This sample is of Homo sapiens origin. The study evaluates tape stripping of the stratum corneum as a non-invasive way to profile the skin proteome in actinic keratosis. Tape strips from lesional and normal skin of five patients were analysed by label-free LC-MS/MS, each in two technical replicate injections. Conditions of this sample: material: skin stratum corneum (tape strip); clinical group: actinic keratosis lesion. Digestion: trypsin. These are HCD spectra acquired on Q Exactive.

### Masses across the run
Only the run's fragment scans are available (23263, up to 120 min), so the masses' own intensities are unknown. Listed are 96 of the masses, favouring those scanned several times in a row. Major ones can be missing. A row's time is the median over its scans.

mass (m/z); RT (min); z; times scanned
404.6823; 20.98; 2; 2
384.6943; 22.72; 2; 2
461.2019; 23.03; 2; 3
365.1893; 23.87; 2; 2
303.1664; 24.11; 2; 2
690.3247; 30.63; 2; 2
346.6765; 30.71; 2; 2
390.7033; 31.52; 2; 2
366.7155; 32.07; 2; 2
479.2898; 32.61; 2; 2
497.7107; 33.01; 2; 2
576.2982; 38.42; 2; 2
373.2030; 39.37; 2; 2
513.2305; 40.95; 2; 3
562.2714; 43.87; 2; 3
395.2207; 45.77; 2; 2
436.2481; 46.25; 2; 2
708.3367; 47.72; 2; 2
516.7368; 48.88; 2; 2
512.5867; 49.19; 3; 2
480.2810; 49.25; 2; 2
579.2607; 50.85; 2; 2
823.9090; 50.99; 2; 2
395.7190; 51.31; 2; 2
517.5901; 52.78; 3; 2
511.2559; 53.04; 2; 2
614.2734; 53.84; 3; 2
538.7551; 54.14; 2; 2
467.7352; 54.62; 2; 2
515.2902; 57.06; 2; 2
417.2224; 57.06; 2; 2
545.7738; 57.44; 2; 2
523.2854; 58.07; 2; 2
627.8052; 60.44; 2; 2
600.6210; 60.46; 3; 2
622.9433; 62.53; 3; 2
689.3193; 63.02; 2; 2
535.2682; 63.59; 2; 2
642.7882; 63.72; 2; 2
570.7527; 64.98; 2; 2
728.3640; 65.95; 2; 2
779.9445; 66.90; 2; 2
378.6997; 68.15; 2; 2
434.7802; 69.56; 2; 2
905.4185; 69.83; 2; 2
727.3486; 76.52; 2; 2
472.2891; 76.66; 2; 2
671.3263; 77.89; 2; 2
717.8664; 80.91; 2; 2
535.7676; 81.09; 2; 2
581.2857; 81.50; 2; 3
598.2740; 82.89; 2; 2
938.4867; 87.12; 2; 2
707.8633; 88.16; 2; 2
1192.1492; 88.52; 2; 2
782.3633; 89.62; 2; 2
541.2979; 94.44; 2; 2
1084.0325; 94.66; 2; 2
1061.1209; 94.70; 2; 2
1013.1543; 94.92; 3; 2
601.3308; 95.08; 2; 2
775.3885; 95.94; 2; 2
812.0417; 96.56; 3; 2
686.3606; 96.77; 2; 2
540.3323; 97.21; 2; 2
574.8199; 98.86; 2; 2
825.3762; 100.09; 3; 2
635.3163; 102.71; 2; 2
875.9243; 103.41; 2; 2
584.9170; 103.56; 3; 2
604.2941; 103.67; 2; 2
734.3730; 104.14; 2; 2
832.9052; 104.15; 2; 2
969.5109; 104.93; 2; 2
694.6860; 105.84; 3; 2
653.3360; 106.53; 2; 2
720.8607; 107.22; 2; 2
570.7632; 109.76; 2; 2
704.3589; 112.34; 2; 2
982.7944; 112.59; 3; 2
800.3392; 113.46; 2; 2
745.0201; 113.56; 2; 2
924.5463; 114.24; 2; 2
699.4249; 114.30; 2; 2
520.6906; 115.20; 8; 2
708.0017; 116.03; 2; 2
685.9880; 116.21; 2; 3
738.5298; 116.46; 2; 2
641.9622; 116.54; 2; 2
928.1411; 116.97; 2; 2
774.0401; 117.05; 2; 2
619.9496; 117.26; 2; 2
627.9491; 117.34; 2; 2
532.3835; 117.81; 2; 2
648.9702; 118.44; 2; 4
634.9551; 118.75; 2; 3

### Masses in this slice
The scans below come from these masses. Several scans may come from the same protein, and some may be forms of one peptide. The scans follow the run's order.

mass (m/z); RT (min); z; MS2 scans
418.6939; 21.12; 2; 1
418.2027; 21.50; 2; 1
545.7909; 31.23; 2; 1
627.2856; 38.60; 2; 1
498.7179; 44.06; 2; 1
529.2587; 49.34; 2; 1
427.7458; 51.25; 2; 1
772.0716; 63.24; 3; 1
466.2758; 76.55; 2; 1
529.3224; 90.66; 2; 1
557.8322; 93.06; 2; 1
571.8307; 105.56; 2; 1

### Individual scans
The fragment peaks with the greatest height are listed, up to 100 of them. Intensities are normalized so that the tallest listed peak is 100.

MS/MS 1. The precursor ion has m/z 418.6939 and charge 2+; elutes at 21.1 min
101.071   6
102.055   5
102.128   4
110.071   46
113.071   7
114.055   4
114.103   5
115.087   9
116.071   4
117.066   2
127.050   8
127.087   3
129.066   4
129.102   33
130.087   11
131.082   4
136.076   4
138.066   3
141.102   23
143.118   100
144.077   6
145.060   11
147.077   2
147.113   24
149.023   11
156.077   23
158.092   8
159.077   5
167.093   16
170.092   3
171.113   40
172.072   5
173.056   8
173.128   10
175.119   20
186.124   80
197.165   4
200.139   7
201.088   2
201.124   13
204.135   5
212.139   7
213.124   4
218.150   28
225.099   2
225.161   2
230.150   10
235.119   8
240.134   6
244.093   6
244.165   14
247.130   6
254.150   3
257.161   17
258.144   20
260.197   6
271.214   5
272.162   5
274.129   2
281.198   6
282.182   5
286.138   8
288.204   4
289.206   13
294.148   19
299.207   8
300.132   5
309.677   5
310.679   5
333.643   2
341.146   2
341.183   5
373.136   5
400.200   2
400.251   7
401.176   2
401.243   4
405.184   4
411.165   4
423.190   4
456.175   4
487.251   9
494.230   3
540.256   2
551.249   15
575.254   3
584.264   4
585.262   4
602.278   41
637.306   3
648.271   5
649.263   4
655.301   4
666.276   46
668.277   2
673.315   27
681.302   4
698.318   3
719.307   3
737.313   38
Plausible peptides:
1. VAN[Deamidated]GAEM[Oxidation]K: 99%
Protein: Retroviral-like aspartic protease 1 (ASPRV1, Q53RT3)
Annotation: 102.055 [E immonium], 129.102 [y1-H2O], 130.087 [y1-NH3], 143.118 [a2], 147.113 [y1], 171.113 [b2], 230.150 [y2-CH4SO], 244.093 [AN[Deamidated]G internal], 258.144 [a3], 286.138 [b3], 294.148 [y2], 333.643 [y6++], 373.136 [N[Deamidated]GAE internal], 405.184 [y3-H2O], 423.190 [y3], 487.251 [y5-CH4SO], 494.230 [y4], 551.249 [y5], 602.278 [y6-CH4SO], 648.271 [y6-H2O], 666.276 [y6], 673.315 [y7-CH4SO], 719.307 [y7-H2O], 737.313 [y7]

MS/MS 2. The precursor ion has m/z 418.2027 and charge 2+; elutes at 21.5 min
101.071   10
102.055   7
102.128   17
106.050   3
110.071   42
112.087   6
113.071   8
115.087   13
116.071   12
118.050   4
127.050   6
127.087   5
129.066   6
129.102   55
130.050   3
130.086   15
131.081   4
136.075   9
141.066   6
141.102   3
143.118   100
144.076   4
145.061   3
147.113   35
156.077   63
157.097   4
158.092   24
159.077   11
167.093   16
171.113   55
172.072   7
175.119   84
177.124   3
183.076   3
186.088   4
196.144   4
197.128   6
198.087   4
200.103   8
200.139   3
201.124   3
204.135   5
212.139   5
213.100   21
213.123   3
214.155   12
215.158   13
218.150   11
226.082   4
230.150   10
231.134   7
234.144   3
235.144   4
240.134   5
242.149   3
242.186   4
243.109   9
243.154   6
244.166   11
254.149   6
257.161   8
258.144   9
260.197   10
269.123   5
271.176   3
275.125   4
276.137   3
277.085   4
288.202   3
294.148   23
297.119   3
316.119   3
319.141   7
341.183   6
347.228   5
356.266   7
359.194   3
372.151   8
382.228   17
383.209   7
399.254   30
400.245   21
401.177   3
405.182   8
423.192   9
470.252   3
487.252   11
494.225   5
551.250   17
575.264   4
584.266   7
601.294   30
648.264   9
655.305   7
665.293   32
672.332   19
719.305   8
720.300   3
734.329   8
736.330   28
Compared with scan 1, the neutral mass is about 0.98 Da lighter. Recurring here: scan 1's b2, y1, y2, y3, y4 and y5. Moved by the same mass: that scan's y6 to 665.293, y7 to 736.330.
Plausible peptides:
1. VANGAEM[Oxidation]K: 99%
Protein: Retroviral-like aspartic protease 1 (ASPRV1, Q53RT3)
Annotation: 102.055 [E immonium], 129.102 [y1-H2O], 130.086 [y1-NH3], 143.118 [a2], 147.113 [y1], 171.113 [b2], 230.150 [y2-CH4SO], 243.109 [ANG internal], 257.161 [a3], 276.137 [y2-H2O], 294.148 [y2], 359.194 [y3-CH4SO], 372.151 [NGAE internal], 405.182 [y3-H2O], 423.192 [y3], 487.252 [y5-CH4SO], 494.225 [y4], 551.250 [y5], 601.294 [y6-CH4SO], 648.264 [y6-NH3], 665.293 [y6], 672.332 [y7-CH4SO], 719.305 [y7-NH3], 736.330 [y7]

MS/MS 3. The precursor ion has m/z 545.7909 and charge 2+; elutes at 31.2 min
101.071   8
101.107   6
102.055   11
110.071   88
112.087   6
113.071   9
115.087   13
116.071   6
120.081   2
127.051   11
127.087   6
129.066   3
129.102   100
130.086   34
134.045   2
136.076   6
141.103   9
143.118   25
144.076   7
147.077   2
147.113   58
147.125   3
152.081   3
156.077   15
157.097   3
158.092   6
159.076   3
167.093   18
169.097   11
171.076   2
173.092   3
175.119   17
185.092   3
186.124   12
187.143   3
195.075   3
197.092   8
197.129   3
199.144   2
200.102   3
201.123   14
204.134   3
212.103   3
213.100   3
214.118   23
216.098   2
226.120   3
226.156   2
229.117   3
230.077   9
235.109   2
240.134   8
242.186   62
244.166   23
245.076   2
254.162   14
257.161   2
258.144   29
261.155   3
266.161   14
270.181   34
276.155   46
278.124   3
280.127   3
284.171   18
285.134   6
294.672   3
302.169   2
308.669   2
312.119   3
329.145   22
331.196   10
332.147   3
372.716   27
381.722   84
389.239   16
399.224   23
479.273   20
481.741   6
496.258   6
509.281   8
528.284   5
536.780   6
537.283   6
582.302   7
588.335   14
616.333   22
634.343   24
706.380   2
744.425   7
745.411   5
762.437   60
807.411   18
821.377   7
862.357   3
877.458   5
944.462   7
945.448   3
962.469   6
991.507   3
Plausible peptides:
1. VNDPRPQHK: 99%
Protein: Bleomycin hydrolase (BLMH, Q13867)
Annotation: 101.071 [Q immonium], 101.107 [K immonium], 110.071 [H immonium], 112.087 [R-NH3 immonium], 129.102 [y1-H2O], 130.086 [y1-NH3], 147.113 [y1], 186.124 [a2], 197.092 [b2-NH3], 214.118 [b2], 266.161 [y2-H2O], 284.171 [y2], 312.119 [b3-NH3], 329.145 [b3], 381.722 [y6++], 479.273 [PRPQ internal], 496.258 [y8++], 509.281 [y4], 537.283 [precursor-NH3++], 582.302 [b5], 616.333 [PRPQH internal], 745.411 [y6-NH3], 762.437 [y6], 807.411 [b7], 877.458 [y7], 944.462 [b8], 991.507 [y8]

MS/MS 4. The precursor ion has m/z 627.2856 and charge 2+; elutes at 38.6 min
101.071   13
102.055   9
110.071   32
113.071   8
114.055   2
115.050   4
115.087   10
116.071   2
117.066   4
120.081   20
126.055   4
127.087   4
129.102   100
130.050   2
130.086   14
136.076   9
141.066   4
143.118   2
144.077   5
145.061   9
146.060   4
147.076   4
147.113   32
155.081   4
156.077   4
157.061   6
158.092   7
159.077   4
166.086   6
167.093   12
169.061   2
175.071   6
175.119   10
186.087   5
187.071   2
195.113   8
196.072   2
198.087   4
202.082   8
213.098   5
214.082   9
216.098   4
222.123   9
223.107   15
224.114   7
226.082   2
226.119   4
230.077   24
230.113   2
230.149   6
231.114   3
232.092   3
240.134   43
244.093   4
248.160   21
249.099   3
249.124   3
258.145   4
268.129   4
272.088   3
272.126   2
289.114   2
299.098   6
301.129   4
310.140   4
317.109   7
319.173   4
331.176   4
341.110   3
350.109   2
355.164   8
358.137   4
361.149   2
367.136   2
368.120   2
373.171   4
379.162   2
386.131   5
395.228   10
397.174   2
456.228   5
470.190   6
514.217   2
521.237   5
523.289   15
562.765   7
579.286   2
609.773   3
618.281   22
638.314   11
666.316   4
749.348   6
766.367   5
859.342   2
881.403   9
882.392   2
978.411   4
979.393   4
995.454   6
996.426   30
Plausible peptides:
1. EKDDQDGAFTK: 99%
Protein: Bleomycin hydrolase (BLMH, Q13867)
Annotation: 101.071 [Q immonium], 102.055 [a1], 120.081 [F immonium], 129.102 [y1-H2O], 130.086 [y1-NH3], 147.113 [y1], 230.149 [a2], 240.134 [b2-H2O], 244.093 [DGA internal], 248.160 [y2], 258.145 [b2], 355.164 [b3-H2O], 373.171 [b3], 395.228 [y3], 470.190 [b4-H2O], 523.289 [y5], 562.765 [y10++], 618.281 [precursor-H2O++], 638.314 [y6], 749.348 [y7-NH3], 766.367 [y7], 859.342 [b8], 881.403 [y8], 978.411 [y9-H2O], 979.393 [y9-NH3], 996.426 [y9]

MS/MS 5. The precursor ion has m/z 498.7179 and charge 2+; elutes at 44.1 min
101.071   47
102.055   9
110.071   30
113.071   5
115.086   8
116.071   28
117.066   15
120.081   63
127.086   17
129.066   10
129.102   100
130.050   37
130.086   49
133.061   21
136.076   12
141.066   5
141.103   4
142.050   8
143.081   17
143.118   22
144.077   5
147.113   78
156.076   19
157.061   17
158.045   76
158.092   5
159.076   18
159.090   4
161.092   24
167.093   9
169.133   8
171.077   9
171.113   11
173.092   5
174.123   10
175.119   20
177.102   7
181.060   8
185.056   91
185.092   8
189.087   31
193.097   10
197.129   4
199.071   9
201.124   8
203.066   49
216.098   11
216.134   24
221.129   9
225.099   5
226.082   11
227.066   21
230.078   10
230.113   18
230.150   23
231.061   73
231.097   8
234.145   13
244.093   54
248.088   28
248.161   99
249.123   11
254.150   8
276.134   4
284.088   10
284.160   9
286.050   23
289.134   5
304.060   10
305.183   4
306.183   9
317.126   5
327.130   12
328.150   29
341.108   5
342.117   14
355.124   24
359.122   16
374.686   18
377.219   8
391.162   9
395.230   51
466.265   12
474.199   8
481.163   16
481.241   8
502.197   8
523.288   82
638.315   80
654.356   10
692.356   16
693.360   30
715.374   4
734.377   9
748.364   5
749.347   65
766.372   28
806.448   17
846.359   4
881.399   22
Against scan 4, this peptide measures about 257.14 Da lighter. Recurring here: scan 4's y1, y2, y3, y5, y6, y7 and y8.
Plausible peptides:
1. DDQDGAFTK: 99%
Protein: Bleomycin hydrolase (BLMH, Q13867)
Annotation: 101.071 [Q immonium], 120.081 [F immonium], 129.102 [y1-H2O], 130.086 [y1-NH3], 147.113 [y1], 203.066 [a2], 230.150 [y2-H2O], 231.061 [b2], 244.093 [DGA internal], 248.161 [y2], 276.134 [GAF internal], 341.108 [b3-H2O], 359.122 [b3], 374.686 [y7-H2O++], 377.219 [y3-H2O], 391.162 [DGAF internal], 395.230 [y3], 466.265 [y4], 523.288 [y5], 638.315 [y6], 748.364 [y7-H2O], 749.347 [y7-NH3], 766.372 [y7], 881.399 [y8]

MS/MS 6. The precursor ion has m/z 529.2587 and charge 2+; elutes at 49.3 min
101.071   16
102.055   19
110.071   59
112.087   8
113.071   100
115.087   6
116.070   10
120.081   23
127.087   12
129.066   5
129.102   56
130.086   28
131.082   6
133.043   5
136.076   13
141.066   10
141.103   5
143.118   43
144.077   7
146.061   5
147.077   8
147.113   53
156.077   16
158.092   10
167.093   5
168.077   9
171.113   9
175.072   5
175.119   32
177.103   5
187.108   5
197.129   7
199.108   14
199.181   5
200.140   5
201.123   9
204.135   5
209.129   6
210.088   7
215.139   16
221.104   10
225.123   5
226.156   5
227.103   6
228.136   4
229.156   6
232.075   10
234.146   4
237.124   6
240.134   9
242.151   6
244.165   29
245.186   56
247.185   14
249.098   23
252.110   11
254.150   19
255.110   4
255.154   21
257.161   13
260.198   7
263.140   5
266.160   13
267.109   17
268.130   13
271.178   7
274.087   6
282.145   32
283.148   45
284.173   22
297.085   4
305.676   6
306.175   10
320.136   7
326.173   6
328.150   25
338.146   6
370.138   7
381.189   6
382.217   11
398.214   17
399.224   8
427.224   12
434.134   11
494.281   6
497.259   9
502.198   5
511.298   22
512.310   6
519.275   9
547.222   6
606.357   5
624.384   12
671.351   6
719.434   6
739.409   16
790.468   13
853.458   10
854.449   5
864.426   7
Plausible peptides:
1. [Carbamidomethyl]-M[Oxidation]NDILNHK: 90%
Protein: Bleomycin hydrolase (BLMH, Q13867)
Annotation: 110.071 [H immonium], 129.102 [y1-H2O], 130.086 [y1-NH3], 147.113 [y1], 255.110 [b2-CH4SO], 266.160 [y2-H2O], 284.173 [y2], 370.138 [b3-CH4SO], 381.189 [y3-NH3], 398.214 [y3], 427.224 [y7++], 434.134 [b3], 497.259 [precursor-CH4SO++], 511.298 [y4], 547.222 [b4], 624.384 [y5], 739.409 [y6], 853.458 [y7]

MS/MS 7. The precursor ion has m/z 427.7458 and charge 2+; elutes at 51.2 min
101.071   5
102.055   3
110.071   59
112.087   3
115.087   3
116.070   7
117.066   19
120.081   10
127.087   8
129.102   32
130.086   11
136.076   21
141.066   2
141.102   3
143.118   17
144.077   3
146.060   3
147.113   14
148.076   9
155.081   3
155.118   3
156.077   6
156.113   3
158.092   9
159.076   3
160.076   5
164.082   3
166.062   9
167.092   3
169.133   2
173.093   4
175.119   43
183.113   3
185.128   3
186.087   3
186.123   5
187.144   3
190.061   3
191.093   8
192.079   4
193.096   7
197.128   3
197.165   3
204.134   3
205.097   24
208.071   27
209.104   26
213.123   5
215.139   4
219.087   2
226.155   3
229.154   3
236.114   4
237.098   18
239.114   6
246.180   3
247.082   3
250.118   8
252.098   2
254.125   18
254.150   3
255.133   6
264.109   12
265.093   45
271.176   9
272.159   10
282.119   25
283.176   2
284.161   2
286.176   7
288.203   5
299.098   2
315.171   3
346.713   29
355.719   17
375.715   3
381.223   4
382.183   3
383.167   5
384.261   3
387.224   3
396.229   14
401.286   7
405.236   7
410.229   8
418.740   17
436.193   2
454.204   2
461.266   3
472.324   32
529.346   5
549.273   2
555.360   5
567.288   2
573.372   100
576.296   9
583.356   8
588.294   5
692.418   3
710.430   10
Plausible peptides:
1. [Carbamidomethyl]-SHTALLR: 85%
Protein: Lysosome-associated membrane glycoprotein 2 (LAMP2, P13473)
Annotation: 110.071 [H immonium], 112.087 [R-NH3 immonium], 117.066 [a1], 155.081 [TA-H2O internal], 158.092 [y1-NH3], 173.093 [TA internal], 175.119 [y1], 185.128 [AL internal], 239.114 [HT internal], 254.125 [a2], 264.109 [b2-H2O], 271.176 [y2-NH3], 282.119 [b2], 286.176 [TAL internal], 288.203 [y2], 346.713 [y6-H2O++], 355.719 [y6++], 383.167 [b3], 384.261 [y3-NH3], 401.286 [y3], 418.740 [precursor-H2O++], 436.193 [b4-H2O], 454.204 [b4], 472.324 [y4], 549.273 [b5-H2O], 555.360 [y5-H2O], 567.288 [b5], 573.372 [y5], 692.418 [y6-H2O], 710.430 [y6]

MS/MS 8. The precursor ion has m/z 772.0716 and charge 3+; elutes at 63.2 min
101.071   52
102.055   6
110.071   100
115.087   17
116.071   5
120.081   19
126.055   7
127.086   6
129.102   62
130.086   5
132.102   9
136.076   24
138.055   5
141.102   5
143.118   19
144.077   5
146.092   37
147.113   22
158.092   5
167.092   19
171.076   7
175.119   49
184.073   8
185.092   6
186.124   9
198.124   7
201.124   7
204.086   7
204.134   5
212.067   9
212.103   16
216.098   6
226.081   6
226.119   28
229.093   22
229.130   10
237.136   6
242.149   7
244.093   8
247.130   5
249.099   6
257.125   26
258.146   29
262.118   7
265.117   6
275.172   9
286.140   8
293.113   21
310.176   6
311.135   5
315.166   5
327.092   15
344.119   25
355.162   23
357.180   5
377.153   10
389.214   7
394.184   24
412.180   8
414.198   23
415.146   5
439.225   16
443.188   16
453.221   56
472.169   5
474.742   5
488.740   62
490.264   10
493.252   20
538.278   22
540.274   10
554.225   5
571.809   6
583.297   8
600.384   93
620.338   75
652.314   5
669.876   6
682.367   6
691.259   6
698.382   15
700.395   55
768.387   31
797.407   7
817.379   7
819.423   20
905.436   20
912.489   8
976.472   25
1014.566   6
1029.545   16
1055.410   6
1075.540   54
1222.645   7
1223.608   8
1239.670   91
Plausible peptides:
1. [Carbamidomethyl]-AQHVFQHAVPQEGKPITNQK: 65%
Protein: Bleomycin hydrolase (BLMH, Q13867), if the peptide is right
Annotation: 101.071 [a1], 102.055 [E immonium], 110.071 [H immonium], 120.081 [F immonium], 129.102 [y1-H2O], 130.086 [y1-NH3], 147.113 [y1], 186.124 [GK internal], 198.124 [PQ-CO internal], 216.098 [TN internal], 226.119 [PQ internal], 229.130 [a2], 237.136 [HV internal], 247.130 [b4++], 257.125 [b2], 258.146 [y2-NH3], 275.172 [y2], 315.166 [EGK internal], 355.162 [PQE internal], 377.153 [b3-NH3], 389.214 [y3], 394.184 [b3], 412.180 [PQEG internal], 453.221 [b7++], 488.740 [b8++], 490.264 [y4], 493.252 [b4], 538.278 [b9++], 540.274 [PQEGK internal], 571.809 [y10++], 620.338 [y11++], 669.876 [y12++], 700.395 [y6], 768.387 [b6], 905.436 [b7], 976.472 [b8], 1014.566 [y9], 1029.545 [y18++], 1075.540 [b9], 1222.645 [y11-NH3], 1239.670 [y11]

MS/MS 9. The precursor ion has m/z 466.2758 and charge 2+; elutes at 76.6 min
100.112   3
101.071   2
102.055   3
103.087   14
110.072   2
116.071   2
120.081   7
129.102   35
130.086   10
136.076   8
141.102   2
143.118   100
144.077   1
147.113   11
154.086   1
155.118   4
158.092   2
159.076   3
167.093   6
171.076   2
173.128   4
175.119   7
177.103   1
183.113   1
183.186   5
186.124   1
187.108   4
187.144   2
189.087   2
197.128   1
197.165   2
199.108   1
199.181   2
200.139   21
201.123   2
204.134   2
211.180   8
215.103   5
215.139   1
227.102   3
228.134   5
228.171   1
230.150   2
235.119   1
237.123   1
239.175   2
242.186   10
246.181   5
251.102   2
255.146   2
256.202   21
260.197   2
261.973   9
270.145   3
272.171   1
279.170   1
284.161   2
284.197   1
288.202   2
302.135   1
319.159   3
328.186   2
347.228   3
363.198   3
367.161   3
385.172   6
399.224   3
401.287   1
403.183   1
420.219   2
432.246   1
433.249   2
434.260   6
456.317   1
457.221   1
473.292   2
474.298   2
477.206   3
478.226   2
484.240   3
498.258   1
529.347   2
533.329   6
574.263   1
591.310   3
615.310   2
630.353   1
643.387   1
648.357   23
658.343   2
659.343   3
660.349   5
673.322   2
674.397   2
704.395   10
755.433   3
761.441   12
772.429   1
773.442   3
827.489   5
Plausible peptides:
1. [Carbamidomethyl]-IIDVSTVK: 85%
Protein: Oligoribonuclease, mitochondrial (REXO2, Q9Y3B8)
Annotation: 129.102 [y1-H2O], 130.086 [y1-NH3], 143.118 [a1], 147.113 [y1], 171.076 [ST-H2O internal], 173.128 [TV-CO internal], 183.113 [TV-H2O internal], 187.108 [VS internal], 189.087 [ST internal], 201.123 [TV internal], 215.103 [DV internal], 228.171 [y2-H2O], 246.181 [y2], 256.202 [a2], 284.197 [b2], 302.135 [DVS internal], 328.186 [IDV internal], 347.228 [y3], 399.224 [b3], 403.183 [DVST internal], 434.260 [y4], 533.329 [y5], 648.357 [y6], 761.441 [y7]

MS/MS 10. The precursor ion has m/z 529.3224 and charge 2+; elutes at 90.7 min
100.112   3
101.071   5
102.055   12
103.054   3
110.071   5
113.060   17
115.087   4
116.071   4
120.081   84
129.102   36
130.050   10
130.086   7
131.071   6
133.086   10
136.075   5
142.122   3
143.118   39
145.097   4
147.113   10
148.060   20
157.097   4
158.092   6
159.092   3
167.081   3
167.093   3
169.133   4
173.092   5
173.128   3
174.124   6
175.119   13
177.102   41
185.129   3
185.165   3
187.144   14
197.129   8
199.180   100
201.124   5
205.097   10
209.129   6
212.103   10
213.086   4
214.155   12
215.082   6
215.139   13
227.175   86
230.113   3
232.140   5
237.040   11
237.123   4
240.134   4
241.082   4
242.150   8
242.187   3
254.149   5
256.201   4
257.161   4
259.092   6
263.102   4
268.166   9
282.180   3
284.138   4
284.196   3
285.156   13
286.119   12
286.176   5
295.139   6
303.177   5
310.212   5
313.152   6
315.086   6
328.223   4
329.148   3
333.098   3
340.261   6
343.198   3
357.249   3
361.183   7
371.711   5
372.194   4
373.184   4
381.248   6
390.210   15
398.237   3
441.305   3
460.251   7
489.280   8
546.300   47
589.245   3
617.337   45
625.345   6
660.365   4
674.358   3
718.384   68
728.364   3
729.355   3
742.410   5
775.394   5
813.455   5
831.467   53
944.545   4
Plausible peptides:
1. LLLTAGVSAGR: 99%
Protein: Chitinase-3-like protein 2 (CHI3L2, Q15782)
Annotation: 129.102 [GV-CO internal], 145.097 [TA-CO internal], 157.097 [GV internal], 158.092 [y1-NH3], 173.092 [TA internal], 175.119 [y1], 187.144 [LT-CO internal], 197.129 [LT-H2O internal], 199.180 [a2], 212.103 [TAG-H2O internal], 215.139 [LT internal], 227.175 [b2], 230.113 [TAG internal], 232.140 [y2], 268.166 [LTA-H2O internal], 286.176 [LTA internal], 303.177 [y3], 310.212 [LLT-H2O internal], 328.223 [LLT internal], 340.261 [b3], 343.198 [LTAG internal], 373.184 [y4-NH3], 390.210 [y4], 441.305 [b4], 489.280 [y5], 546.300 [y6], 617.337 [y7], 718.384 [y8], 813.455 [y9-H2O], 831.467 [y9], 944.545 [y10]

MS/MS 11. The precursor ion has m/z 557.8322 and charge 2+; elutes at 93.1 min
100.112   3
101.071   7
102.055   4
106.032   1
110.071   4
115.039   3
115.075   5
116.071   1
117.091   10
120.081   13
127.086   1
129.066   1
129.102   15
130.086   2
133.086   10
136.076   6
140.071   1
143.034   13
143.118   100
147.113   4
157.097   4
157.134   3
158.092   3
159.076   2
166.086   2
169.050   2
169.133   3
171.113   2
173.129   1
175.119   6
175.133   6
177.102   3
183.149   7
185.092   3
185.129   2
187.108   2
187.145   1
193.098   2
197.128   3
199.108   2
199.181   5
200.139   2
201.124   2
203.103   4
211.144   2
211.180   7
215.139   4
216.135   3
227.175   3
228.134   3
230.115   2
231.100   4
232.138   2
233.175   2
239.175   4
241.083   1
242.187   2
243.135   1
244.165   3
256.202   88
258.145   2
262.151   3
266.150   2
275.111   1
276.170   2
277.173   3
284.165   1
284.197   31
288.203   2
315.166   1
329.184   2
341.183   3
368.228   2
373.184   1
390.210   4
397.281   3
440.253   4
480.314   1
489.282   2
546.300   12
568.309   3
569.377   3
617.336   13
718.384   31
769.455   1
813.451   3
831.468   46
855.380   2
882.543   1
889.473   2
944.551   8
Against scan 10, this peptide measures about 57.02 Da heavier. Shared peaks include that scan's y2, y4, y5, y6, y7, y8, y9 and y10. Shifted by that mass: scan 10's b2 to 284.197, b3 to 397.281.
Plausible peptides:
1. [Carbamidomethyl]-LLLTAGVSAGR: 85%
Protein: Chitinase-3-like protein 2 (CHI3L2, Q15782)
Annotation: 101.071 [AG-CO internal], 129.066 [AG internal], 129.102 [GV-CO internal], 143.118 [a1], 157.097 [GV internal], 158.092 [y1-NH3], 159.076 [SA internal], 171.113 [b1], 175.119 [y1], 187.108 [VS internal], 187.145 [LT-CO internal], 197.128 [LT-H2O internal], 199.181 [LL-CO internal], 215.139 [LT internal], 227.175 [LL internal], 228.134 [AGV internal], 230.115 [TAG internal], 232.138 [y2], 256.202 [a2], 258.145 [VSA internal], 284.197 [b2], 315.166 [AGVS internal], 329.184 [TAGV internal], 373.184 [y4-NH3], 390.210 [y4], 397.281 [b3], 480.314 [b4-H2O], 489.282 [y5], 546.300 [y6], 617.336 [y7], 718.384 [y8], 813.451 [y9-H2O], 831.468 [y9], 944.551 [y10]

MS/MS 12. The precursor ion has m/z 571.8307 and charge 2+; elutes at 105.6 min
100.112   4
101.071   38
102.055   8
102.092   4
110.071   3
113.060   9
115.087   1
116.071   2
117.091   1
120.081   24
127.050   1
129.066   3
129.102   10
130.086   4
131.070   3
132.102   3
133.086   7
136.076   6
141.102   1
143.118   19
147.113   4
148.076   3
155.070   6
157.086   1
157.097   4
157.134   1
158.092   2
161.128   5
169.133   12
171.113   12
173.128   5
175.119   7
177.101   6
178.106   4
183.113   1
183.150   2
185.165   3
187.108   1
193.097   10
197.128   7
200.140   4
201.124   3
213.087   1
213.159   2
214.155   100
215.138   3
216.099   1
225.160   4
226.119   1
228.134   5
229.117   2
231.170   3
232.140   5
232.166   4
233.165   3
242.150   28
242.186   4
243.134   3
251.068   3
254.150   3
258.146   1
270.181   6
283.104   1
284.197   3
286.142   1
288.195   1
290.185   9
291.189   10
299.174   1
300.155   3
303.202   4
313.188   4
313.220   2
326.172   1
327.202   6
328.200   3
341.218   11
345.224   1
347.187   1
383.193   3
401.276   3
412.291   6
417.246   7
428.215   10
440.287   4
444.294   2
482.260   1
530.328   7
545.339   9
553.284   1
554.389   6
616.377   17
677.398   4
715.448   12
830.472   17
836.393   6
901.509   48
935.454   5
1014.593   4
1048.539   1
Plausible peptides:
1. [Carbamidomethyl]-ALADVATVLGR: 85%
Protein: Nicastrin (NCSTN, Q92542)
Annotation: 101.071 [a1], 129.066 [b1], 143.118 [VA-CO internal], 158.092 [y1-NH3], 171.113 [VA internal], 173.128 [TV-CO internal], 175.119 [y1], 183.113 [TV-H2O internal], 185.165 [VL-CO internal], 201.124 [TV internal], 213.159 [VL internal], 214.155 [a2], 232.140 [y2], 242.150 [b2], 270.181 [VLG internal], 286.142 [ADV internal], 300.155 [LAD internal], 313.188 [b3], 328.200 [y3-NH3], 345.224 [y3], 428.215 [b4], 444.294 [y4], 545.339 [y5], 616.377 [y6], 715.448 [y7], 830.472 [y8], 901.509 [y9], 1014.593 [y10]

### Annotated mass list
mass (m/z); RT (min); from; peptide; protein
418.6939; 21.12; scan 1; VAN[Deamidated]GAEM[Oxidation]K; ASPRV1
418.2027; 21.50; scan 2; VANGAEM[Oxidation]K; ASPRV1
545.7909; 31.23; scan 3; VNDPRPQHK; BLMH
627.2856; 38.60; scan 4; EKDDQDGAFTK; BLMH
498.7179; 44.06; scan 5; DDQDGAFTK; BLMH
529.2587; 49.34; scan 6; [Carbamidomethyl]-M[Oxidation]NDILNHK; BLMH
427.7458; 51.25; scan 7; [Carbamidomethyl]-SHTALLR; LAMP2
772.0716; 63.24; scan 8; [Carbamidomethyl]-AQHVFQHAVPQEGKPITNQK (uncertain); BLMH, if the peptide is right
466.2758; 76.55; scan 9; [Carbamidomethyl]-IIDVSTVK; REXO2
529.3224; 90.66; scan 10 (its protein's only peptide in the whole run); LLLTAGVSAGR; CHI3L2 (rests on one peptide)
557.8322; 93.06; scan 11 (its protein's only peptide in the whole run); [Carbamidomethyl]-LLLTAGVSAGR; CHI3L2 (rests on one peptide)
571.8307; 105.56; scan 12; [Carbamidomethyl]-ALADVATVLGR; NCSTN

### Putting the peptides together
- Scans 3, 4, 5 and 6: 4 peptides of Bleomycin hydrolase (BLMH, Q13867). These scans cover residues 177-184, 271-279 and 381-391 of its 455 residues. Scan 8 may belong here too.